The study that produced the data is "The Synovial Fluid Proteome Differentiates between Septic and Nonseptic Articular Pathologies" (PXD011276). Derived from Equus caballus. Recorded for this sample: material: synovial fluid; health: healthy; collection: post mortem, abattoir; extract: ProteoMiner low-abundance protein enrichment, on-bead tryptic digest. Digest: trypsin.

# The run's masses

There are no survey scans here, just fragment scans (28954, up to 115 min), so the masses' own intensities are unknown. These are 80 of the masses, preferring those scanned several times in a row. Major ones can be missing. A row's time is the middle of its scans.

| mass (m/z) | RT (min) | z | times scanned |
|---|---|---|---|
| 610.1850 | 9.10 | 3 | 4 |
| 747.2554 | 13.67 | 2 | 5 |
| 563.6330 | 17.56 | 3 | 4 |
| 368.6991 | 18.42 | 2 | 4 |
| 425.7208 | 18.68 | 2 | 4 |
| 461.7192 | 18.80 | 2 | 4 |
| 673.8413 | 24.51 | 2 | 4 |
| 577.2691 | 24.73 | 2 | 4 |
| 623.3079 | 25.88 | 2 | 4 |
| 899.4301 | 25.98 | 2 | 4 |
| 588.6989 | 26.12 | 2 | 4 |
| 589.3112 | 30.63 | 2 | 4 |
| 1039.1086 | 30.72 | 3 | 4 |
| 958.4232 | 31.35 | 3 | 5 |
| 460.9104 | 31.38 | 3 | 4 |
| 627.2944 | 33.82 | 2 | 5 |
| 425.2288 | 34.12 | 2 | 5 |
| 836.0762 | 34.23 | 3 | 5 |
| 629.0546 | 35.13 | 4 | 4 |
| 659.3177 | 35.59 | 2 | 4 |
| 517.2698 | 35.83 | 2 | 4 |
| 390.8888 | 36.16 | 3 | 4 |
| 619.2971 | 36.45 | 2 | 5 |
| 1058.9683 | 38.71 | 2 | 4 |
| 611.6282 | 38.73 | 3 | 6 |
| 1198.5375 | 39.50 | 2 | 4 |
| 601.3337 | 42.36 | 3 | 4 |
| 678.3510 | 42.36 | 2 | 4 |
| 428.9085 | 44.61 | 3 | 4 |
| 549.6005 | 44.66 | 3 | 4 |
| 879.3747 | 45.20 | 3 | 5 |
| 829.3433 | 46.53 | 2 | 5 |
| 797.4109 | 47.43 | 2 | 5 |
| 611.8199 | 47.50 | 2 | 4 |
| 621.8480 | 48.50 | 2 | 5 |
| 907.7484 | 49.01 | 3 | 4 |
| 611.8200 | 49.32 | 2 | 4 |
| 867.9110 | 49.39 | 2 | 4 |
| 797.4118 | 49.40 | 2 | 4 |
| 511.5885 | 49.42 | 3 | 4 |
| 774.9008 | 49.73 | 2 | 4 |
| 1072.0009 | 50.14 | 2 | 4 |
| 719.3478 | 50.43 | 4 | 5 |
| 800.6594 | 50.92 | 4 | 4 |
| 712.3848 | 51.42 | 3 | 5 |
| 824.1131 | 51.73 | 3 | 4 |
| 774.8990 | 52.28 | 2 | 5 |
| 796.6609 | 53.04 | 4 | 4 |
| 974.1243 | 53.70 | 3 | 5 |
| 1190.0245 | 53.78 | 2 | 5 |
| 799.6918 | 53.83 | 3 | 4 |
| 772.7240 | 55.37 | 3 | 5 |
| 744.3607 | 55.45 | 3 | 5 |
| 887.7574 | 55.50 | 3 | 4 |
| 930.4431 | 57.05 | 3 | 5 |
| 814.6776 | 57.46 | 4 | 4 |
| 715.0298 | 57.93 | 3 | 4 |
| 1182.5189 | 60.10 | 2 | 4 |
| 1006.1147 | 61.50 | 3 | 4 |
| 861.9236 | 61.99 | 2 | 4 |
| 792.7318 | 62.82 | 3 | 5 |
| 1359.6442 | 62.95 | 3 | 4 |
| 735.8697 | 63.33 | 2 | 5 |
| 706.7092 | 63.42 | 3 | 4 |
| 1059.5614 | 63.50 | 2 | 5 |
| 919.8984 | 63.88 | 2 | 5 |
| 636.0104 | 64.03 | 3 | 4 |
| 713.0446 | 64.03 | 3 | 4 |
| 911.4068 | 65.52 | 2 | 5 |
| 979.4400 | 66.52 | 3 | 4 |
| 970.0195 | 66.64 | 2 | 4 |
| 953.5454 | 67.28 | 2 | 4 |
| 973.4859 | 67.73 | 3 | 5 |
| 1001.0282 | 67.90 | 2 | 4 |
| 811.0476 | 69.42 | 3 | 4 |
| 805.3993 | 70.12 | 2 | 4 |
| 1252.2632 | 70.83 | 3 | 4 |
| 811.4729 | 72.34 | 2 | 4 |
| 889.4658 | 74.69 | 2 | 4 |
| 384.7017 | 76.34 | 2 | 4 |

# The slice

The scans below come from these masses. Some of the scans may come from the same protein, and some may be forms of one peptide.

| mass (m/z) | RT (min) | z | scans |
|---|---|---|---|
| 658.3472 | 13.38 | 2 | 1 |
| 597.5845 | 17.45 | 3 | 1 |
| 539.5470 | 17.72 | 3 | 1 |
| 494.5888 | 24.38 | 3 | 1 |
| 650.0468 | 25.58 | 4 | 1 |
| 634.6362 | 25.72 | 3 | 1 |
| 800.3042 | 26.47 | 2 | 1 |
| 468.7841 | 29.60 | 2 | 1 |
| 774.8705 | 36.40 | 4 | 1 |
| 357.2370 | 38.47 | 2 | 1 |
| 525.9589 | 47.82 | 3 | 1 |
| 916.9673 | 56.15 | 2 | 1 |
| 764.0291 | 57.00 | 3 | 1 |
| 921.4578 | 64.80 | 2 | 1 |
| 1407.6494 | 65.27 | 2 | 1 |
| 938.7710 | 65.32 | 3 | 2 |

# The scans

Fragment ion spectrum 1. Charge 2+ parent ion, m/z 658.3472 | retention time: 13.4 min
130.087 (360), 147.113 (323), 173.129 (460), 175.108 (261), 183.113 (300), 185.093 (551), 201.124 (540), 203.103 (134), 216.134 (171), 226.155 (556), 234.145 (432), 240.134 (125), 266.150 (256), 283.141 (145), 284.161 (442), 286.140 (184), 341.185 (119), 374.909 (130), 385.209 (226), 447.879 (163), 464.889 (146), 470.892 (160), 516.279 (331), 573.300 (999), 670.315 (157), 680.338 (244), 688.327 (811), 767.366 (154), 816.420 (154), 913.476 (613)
Match: no confident match

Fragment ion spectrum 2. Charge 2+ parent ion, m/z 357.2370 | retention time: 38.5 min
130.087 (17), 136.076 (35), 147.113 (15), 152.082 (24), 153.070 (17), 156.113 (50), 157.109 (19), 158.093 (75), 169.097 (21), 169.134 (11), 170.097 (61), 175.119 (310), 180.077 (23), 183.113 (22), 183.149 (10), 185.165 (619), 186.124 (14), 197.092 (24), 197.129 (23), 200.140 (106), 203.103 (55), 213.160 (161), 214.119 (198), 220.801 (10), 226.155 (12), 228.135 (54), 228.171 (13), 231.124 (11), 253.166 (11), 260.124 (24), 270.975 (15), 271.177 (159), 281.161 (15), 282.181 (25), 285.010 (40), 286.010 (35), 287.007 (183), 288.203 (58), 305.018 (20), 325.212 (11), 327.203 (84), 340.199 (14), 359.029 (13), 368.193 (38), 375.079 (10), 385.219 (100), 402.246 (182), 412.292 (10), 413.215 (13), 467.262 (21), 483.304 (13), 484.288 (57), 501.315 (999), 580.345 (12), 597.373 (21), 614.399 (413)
Match: VLVGGLR
How sure: 0.99
Identified fragments:
157.109: y1-H2O
158.093: y1-NH3
175.119: y1
185.165: a2
213.160: b2
214.119: internal VGG
228.135: internal GGL
271.177: y2-NH3
288.203: y2
327.203: internal LVGG
385.219: y4-NH3
402.246: y4
484.288: y5-NH3
501.315: y5
597.373: y6-NH3
614.399: y6

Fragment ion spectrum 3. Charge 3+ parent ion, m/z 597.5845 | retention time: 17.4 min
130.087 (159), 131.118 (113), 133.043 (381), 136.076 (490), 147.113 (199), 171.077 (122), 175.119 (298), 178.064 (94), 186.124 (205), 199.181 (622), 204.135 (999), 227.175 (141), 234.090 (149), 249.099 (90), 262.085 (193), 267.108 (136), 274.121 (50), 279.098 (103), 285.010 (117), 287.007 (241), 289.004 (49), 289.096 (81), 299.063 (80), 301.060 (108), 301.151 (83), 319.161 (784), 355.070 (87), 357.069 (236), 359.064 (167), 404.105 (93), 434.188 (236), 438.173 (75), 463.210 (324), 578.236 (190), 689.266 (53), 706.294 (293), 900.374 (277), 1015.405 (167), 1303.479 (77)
Match: ILC(cam)TC(cam)QDGHQDC(cam)QR
How sure: 0.99
Identified fragments:
133.043: immonium C(cam)
175.119: y1
199.181: a2
227.175: b2
438.173: internal QDGH
463.210: y3
578.236: y4
689.266: y5-NH3
706.294: y5
900.374: y7
1015.405: y8

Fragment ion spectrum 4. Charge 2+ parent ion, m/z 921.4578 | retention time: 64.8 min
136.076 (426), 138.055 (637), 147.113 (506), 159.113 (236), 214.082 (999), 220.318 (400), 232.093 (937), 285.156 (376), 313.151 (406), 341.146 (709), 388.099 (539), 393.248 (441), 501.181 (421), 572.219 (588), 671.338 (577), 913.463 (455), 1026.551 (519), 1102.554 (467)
Match: SGSVANNWIEIYDFVK
How sure: 0.90
Identified fragments:
136.076: immonium Y
147.113: y1
214.082: b3-H2O
232.093: b3
285.156: internal VAN
313.151: b4-H2O
393.248: y3
671.338: y5
913.463: y7
1026.551: y8

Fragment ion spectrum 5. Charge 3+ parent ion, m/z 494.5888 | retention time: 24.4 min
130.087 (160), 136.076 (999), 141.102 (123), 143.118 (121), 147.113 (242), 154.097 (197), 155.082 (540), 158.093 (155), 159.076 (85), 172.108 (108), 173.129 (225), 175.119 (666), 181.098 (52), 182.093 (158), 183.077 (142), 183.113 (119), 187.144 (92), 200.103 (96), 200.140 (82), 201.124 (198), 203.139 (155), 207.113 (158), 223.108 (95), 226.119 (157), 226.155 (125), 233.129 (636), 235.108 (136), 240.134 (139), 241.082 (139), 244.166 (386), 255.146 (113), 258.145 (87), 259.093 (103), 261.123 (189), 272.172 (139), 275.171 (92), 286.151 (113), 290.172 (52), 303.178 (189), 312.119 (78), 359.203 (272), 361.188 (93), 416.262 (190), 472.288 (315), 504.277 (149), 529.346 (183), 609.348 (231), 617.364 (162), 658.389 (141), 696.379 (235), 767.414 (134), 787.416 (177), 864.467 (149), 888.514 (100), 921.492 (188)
Match: AGPYATGPASHISPR
How sure: 0.99
Identified fragments:
136.076: immonium Y
158.093: y1-NH3
175.119: y1
226.119: b3
255.146: y2-NH3
272.172: y2
359.203: y3
472.288: y4
609.348: y5
696.379: y6
767.414: y7
864.467: y8
921.492: y9

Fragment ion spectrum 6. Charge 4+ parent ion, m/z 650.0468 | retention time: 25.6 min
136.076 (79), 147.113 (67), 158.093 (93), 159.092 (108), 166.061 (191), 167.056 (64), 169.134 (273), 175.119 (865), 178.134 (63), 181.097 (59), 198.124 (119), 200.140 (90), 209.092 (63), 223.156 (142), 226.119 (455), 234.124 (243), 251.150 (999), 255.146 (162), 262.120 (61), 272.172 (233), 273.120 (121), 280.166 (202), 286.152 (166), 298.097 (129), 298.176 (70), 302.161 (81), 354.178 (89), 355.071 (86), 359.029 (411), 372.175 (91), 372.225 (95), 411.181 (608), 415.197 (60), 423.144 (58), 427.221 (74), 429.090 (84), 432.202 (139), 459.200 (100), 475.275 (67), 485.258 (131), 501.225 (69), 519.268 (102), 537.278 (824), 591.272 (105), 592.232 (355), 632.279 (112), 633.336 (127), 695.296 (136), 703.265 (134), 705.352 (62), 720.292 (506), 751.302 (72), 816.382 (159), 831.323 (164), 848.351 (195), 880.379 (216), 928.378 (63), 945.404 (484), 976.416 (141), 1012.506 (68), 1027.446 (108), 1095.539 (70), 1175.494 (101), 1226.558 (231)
Match: LHC(cam)PPVHC(cam)PQPVTEPQQC(cam)C(cam)PR
How sure: 0.99
Identified fragments:
158.093: y1-NH3
175.119: y1
198.124: internal PQ-CO
223.156: a2
226.119: internal PQ
251.150: b2
255.146: y2-NH3
272.172: y2
280.166: internal PVT-H2O
298.097: internal HC(cam)
298.176: internal PVT
354.178: internal PQQ
411.181: b3
427.221: internal PVTE
432.202: y3
501.225: b8²⁺
591.272: internal PPVHC(cam)
592.232: y4
703.265: y5-NH3
720.292: y5
831.323: y6-NH3
848.351: y6
928.378: y7-NH3
945.404: y7
1175.494: y9
1226.558: b10

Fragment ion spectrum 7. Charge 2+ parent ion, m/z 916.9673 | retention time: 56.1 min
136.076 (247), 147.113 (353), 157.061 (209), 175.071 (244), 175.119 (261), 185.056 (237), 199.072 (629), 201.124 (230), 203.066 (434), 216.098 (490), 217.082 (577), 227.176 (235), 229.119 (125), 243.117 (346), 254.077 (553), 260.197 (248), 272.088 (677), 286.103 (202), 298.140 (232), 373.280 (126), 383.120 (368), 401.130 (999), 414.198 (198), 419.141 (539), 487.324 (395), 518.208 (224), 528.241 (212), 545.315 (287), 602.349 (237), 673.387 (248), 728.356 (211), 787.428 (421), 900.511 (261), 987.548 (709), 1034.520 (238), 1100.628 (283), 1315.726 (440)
Match: DSSEVSQLSLNADNLLK
How sure: 0.99
Identified fragments:
147.113: y1
175.071: a2
185.056: b2-H2O
199.072: internal SE-H2O
201.124: internal LS
203.066: b2
216.098: internal SQ
217.082: internal SE
227.176: internal LL
229.119: internal EV
260.197: y2
272.088: b3-H2O
373.280: y3
401.130: b4-H2O
414.198: internal LNAD
419.141: b4
487.324: y4
518.208: b5
602.349: y5
673.387: y6
787.428: y7
900.511: y8
987.548: y9
1100.628: y10
1315.726: y12

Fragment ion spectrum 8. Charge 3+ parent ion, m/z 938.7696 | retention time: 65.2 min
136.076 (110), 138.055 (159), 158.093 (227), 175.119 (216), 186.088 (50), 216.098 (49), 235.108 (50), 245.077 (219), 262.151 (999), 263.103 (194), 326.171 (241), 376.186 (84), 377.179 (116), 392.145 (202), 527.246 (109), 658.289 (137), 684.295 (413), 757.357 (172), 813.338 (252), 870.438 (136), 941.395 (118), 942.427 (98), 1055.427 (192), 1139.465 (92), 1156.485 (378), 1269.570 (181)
Match: NAPLDSNMVIFDEVITNQEGSYDSR
How sure: 0.90
Identified fragments:
136.076: immonium Y
158.093: a2
175.119: y1
186.088: b2
216.098: internal TN
235.108: internal FD-CO
245.077: internal DE
262.151: y2
263.103: internal FD
326.171: internal PLD
376.186: internal IFD
377.179: y3
392.145: internal FDE
527.246: internal PLDSN
658.289: internal PLDSNM
684.295: y6
813.338: y7
941.395: y8
942.427: b9
1139.465: y10-NH3
1156.485: y10
1269.570: y11

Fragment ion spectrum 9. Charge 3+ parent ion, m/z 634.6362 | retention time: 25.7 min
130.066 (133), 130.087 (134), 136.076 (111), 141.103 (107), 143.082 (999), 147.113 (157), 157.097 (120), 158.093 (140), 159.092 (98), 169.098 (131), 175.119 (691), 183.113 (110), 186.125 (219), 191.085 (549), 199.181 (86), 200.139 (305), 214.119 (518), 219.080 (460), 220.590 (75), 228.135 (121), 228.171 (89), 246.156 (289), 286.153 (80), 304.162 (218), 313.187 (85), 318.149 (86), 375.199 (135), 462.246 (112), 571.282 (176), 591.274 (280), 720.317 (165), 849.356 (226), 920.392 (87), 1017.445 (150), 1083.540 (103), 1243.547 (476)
Match: SMVNVKPEPAEESEEAR
How sure: 0.99
Identified fragments:
141.103: internal PA-CO
158.093: y1-NH3
169.098: internal PA
175.119: y1
186.125: internal VN-CO
191.085: a2
214.119: internal VN
219.080: b2
228.171: internal VK
246.156: y2
313.187: internal VNV
318.149: b3
375.199: y3
591.274: y5
720.317: y6
849.356: y7
920.392: y8
1017.445: y9
1243.547: y11

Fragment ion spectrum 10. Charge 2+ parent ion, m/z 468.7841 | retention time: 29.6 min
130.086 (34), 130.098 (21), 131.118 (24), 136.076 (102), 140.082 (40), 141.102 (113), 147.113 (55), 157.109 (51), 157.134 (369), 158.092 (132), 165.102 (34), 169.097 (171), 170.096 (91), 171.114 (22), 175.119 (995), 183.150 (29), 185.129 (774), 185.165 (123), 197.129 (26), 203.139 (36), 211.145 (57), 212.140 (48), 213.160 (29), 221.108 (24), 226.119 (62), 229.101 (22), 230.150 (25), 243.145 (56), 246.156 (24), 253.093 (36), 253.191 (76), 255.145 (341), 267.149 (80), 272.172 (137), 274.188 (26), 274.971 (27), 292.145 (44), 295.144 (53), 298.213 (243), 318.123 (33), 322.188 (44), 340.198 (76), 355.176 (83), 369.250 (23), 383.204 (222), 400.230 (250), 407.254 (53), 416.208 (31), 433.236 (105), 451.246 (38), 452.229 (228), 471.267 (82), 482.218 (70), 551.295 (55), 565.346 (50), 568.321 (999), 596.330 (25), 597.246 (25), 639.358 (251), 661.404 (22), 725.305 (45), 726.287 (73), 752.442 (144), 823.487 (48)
Match: LALAPAPGAR
How sure: 0.99
Identified fragments:
141.102: internal AP-CO
157.109: y1-H2O
157.134: a2
158.092: y1-NH3
169.097: internal AP
175.119: y1
185.129: b2
226.119: internal APG
246.156: y2
298.213: b3
369.250: b4
383.204: y4-NH3
400.230: y4
471.267: y5
551.295: y6-NH3
568.321: y6
639.358: y7
752.442: y8
823.487: y9

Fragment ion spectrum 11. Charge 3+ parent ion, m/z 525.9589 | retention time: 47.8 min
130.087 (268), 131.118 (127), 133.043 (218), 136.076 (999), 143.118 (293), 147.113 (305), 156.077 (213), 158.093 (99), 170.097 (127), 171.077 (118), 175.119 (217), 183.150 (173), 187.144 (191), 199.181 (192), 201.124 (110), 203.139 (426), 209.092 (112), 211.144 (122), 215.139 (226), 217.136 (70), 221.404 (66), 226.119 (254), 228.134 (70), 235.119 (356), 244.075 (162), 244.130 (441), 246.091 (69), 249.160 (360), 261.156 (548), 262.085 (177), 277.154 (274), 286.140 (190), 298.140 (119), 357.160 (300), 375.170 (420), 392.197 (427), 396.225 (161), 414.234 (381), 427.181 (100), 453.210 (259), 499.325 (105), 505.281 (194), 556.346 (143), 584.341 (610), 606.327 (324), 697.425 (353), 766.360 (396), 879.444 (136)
Match: GLKDGIILC(cam)TLMNK
How sure: 0.99
Identified fragments:
130.087: y1-NH3
133.043: immonium C(cam)
143.118: a2
147.113: y1
187.144: internal TL-CO
215.139: internal TL
244.075: internal C(cam)T-H2O
244.130: y2-NH3
246.091: internal MN
261.156: y2
262.085: internal C(cam)T
286.140: internal DGI
375.170: y3-NH3
392.197: y3
396.225: b4-H2O
414.234: b4
505.281: y4
556.346: a6
584.341: b6
606.327: y5
697.425: b7
766.360: y6
879.444: y7

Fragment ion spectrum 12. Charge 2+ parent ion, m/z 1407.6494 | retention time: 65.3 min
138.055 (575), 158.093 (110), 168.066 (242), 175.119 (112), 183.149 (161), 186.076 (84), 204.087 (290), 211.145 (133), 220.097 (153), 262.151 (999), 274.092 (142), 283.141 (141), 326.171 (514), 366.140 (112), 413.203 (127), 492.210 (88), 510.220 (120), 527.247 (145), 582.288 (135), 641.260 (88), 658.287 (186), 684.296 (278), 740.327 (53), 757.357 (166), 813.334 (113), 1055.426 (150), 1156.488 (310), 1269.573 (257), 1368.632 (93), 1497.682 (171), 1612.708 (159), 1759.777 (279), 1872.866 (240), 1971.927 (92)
The same neutral mass as scan 8, in a different charge state and at about the same time. Recurring here: scan 8's y1, y2, y6, y7, y10 and y11.
Match: NAPLDSNMVIFDEVITNQEGSYDSR
How sure: 0.99
Identified fragments:
158.093: a2
175.119: y1
183.149: internal PL-CO
211.145: internal PL
262.151: y2
283.141: b3
326.171: internal PLD
413.203: internal PLDS
527.247: internal PLDSN
658.287: internal PLDSNM
684.296: y6
813.334: y7
1156.488: y10
1269.573: y11
1368.632: y12
1497.682: y13
1612.708: y14
1759.777: y15
1872.866: y16
1971.927: y17

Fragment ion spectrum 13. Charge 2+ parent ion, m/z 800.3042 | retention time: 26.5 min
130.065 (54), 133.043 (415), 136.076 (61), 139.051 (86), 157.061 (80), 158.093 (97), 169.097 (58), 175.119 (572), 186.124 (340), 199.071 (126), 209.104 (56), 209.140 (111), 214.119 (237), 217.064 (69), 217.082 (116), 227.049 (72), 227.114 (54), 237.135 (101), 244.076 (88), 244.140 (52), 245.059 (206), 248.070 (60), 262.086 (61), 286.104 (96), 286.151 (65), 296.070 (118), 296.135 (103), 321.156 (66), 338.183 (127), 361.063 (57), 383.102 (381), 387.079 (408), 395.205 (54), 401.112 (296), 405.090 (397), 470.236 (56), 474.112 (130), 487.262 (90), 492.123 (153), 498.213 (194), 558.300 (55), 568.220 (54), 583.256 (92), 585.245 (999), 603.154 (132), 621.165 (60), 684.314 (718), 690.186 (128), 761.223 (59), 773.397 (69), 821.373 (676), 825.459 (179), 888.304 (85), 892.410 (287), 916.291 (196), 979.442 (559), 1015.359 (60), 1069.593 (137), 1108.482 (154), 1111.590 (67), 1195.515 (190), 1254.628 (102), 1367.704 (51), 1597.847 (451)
Match: C(pyrocam)TC(cam)SESAHVSC(cam)YR
How sure: 0.75
Identified fragments:
133.043: immonium C(cam)
136.076: immonium Y
158.093: y1-NH3
175.119: y1
199.071: internal SE-H2O
209.104: internal AH
209.140: internal HV-CO
217.064: a2
217.082: internal SE
227.049: b2-H2O
237.135: internal HV
244.076: internal TC(cam)-H2O
245.059: b2
248.070: internal C(cam)S
262.086: internal TC(cam)
296.135: internal SAH
321.156: y2-NH3
338.183: y2
387.079: b3-H2O
395.205: internal SAHV
405.090: b3
474.112: b4-H2O
492.123: b4
498.213: y3
568.220: y4-NH3
585.245: y4
603.154: b5-H2O
621.165: b5
684.314: y5
690.186: b6-H2O
761.223: b7-H2O
821.373: y6
888.304: a8
892.410: y7
916.291: b8
979.442: y8
1015.359: b9
1108.482: y9
1195.515: y10

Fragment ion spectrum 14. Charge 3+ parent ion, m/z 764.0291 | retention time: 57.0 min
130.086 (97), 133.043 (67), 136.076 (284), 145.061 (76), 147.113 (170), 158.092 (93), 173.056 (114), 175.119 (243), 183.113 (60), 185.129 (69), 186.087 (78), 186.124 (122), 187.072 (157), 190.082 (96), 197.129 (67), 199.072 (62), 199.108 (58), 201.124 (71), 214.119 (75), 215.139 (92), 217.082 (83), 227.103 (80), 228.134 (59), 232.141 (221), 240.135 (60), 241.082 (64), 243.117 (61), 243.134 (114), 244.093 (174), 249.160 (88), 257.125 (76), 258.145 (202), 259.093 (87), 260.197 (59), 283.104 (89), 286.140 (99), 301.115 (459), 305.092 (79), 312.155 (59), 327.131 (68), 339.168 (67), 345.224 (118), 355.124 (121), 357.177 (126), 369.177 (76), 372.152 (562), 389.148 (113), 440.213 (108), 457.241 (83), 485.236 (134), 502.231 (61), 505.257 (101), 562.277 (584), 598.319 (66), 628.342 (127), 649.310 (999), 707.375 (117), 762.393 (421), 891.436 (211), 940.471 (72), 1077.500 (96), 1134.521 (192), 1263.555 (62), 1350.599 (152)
Match: DGQAILENVSEGGEELSGC(cam)LGR
How sure: 0.99
Identified fragments:
133.043: immonium C(cam)
145.061: a2
158.092: y1-NH3
173.056: b2
175.119: y1
183.113: internal LS-H2O
185.129: internal AI
186.087: internal GQ
186.124: internal NV-CO
187.072: internal EG
199.072: internal SE-H2O
201.124: internal LS
214.119: internal NV
215.139: internal LE-CO
217.082: internal SE
232.141: y2
240.135: internal LSG-H2O
241.082: internal EE-H2O
243.134: internal LE
244.093: internal EN
257.125: internal GQA
258.145: internal LSG
259.093: internal EE
283.104: b3-H2O
301.115: b3
305.092: internal SGC(cam)
339.168: internal LEN-H2O
345.224: y3
355.124: b4-NH3
357.177: internal LEN
372.152: b4
457.241: a5
485.236: b5
502.231: y9-NH3²⁺
505.257: y4
562.277: y5
598.319: b6
649.310: y6
762.393: y7
891.436: y8
940.471: b9
1077.500: y10
1134.521: y11
1263.555: y12
1350.599: y13

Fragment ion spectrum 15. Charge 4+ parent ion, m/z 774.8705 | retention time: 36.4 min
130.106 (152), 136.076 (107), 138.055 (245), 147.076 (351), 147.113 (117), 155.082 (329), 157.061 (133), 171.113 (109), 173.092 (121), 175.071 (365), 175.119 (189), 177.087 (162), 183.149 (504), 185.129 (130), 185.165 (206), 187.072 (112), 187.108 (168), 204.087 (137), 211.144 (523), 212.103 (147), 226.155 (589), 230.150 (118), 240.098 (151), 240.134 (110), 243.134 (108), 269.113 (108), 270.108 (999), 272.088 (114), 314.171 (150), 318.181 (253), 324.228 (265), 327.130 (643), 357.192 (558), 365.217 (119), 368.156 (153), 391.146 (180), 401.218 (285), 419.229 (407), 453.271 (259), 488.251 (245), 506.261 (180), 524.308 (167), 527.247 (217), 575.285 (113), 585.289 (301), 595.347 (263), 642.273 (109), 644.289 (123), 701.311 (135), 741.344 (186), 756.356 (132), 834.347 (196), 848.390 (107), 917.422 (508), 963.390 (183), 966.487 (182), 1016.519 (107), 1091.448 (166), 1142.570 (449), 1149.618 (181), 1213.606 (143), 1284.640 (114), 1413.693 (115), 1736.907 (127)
Match: SSDTKEGEEAGPGDPLLEAAPKPGDEKDVSA
How sure: 0.90
Identified fragments:
147.076: a2
157.061: b2-H2O
175.071: b2
177.087: y2
212.103: internal GPG
240.134: internal AAP
270.108: internal PGD
272.088: b3-H2O
314.171: internal LEA
324.228: internal PLL
327.130: internal GPGD
391.146: b4
453.271: internal PLLE
524.308: internal PLLEA
527.247: internal PGDEK
595.347: internal PLLEAA
642.273: internal PGDEKD
834.347: b8
917.422: y9
963.390: b9
1091.448: b11
1142.570: y11
1213.606: y12
1284.640: y13
1413.693: y14
1736.907: y17

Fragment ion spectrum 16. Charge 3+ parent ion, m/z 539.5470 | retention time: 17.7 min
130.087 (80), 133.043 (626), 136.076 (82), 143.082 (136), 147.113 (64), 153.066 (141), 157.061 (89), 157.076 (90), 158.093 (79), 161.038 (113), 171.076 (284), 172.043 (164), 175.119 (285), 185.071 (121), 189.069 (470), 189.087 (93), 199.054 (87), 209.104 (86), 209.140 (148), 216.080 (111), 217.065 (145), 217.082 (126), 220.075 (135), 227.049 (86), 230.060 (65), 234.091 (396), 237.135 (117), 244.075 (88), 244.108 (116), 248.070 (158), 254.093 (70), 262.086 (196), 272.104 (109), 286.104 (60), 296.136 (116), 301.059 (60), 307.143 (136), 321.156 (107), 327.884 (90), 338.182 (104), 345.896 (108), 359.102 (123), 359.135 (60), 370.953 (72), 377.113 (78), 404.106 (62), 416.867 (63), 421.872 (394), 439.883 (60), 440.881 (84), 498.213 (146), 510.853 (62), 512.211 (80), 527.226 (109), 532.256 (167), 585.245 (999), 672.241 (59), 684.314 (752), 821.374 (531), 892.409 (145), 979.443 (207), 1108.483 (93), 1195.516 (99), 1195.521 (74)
Match: C(cam)TC(cam)SESAHVSC(cam)YR
How sure: 0.99
Identified fragments:
133.043: a1
136.076: immonium Y
158.093: y1-NH3
175.119: y1
189.087: internal SE-CO
209.104: internal AH
209.140: internal HV-CO
217.082: internal SE
220.075: internal C(cam)S-CO
230.060: internal C(cam)S-H2O
234.091: a2
237.135: internal HV
244.075: b2-H2O
248.070: internal C(cam)S
262.086: b2
296.136: internal SAH
321.156: y2-NH3
338.182: y2
359.102: internal C(cam)SE-H2O
377.113: internal C(cam)SE
404.106: b3-H2O
498.213: y3
585.245: y4
684.314: y5
821.374: y6
892.409: y7
979.443: y8
1108.483: y9
1195.516: y10

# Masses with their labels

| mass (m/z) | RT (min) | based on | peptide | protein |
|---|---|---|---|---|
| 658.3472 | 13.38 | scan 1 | unlabelled | - |
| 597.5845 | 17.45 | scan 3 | ILC(cam)TC(cam)QDGHQDC(cam)QR | CHRDL2 |
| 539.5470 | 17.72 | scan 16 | C(cam)TC(cam)SESAHVSC(cam)YR | CHRDL2 |
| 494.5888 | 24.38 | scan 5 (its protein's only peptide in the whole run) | AGPYATGPASHISPR | CAMKK1 (rests on one peptide) |
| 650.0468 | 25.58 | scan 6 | LHC(cam)PPVHC(cam)PQPVTEPQQC(cam)C(cam)PR | CHRDL2 |
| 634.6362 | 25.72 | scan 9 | SMVNVKPEPAEESEEAR | CDC37 |
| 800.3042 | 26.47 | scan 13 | C(pyrocam)TC(cam)SESAHVSC(cam)YR (uncertain) | CHRDL2, if the peptide is right |
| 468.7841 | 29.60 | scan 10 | LALAPAPGAR | RENBP |
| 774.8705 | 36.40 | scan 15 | SSDTKEGEEAGPGDPLLEAAPKPGDEKDVSA | CDC37 |
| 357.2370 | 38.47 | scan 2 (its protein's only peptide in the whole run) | VLVGGLR | EPHB6 (rests on one peptide) |
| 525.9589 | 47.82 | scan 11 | GLKDGIILC(cam)TLMNK | CNN2 |
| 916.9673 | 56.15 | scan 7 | DSSEVSQLSLNADNLLK | STK10 |
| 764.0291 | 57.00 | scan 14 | DGQAILENVSEGGEELSGC(cam)LGR | RENBP |
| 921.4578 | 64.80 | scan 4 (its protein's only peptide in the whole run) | SGSVANNWIEIYDFVK | ANTXR2 (rests on one peptide) |
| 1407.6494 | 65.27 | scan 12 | NAPLDSNMVIFDEVITNQEGSYDSR | C1QA |
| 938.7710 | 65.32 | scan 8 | NAPLDSNMVIFDEVITNQEGSYDSR | C1QA |

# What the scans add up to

- Scans 3, 6 and 16: 3 peptides of Chordin like 2 (CHRDL2, A0A3Q2I865). These scans cover residues 61-94 and 278-291 of its 481 residues. Scan 13 may belong here too.
- Scans 9 and 15: 2 peptides of Hsp90 co-chaperone Cdc37 (CDC37, A0A9L0S7L3). These scans cover residues 214-230 and 434-464 of its 464 residues.
- Scans 10 and 14: 2 peptides of N-acylglucosamine 2-epimerase (RENBP, F7B0V7). These scans cover residues 231-252 and 411-420 of its 432 residues.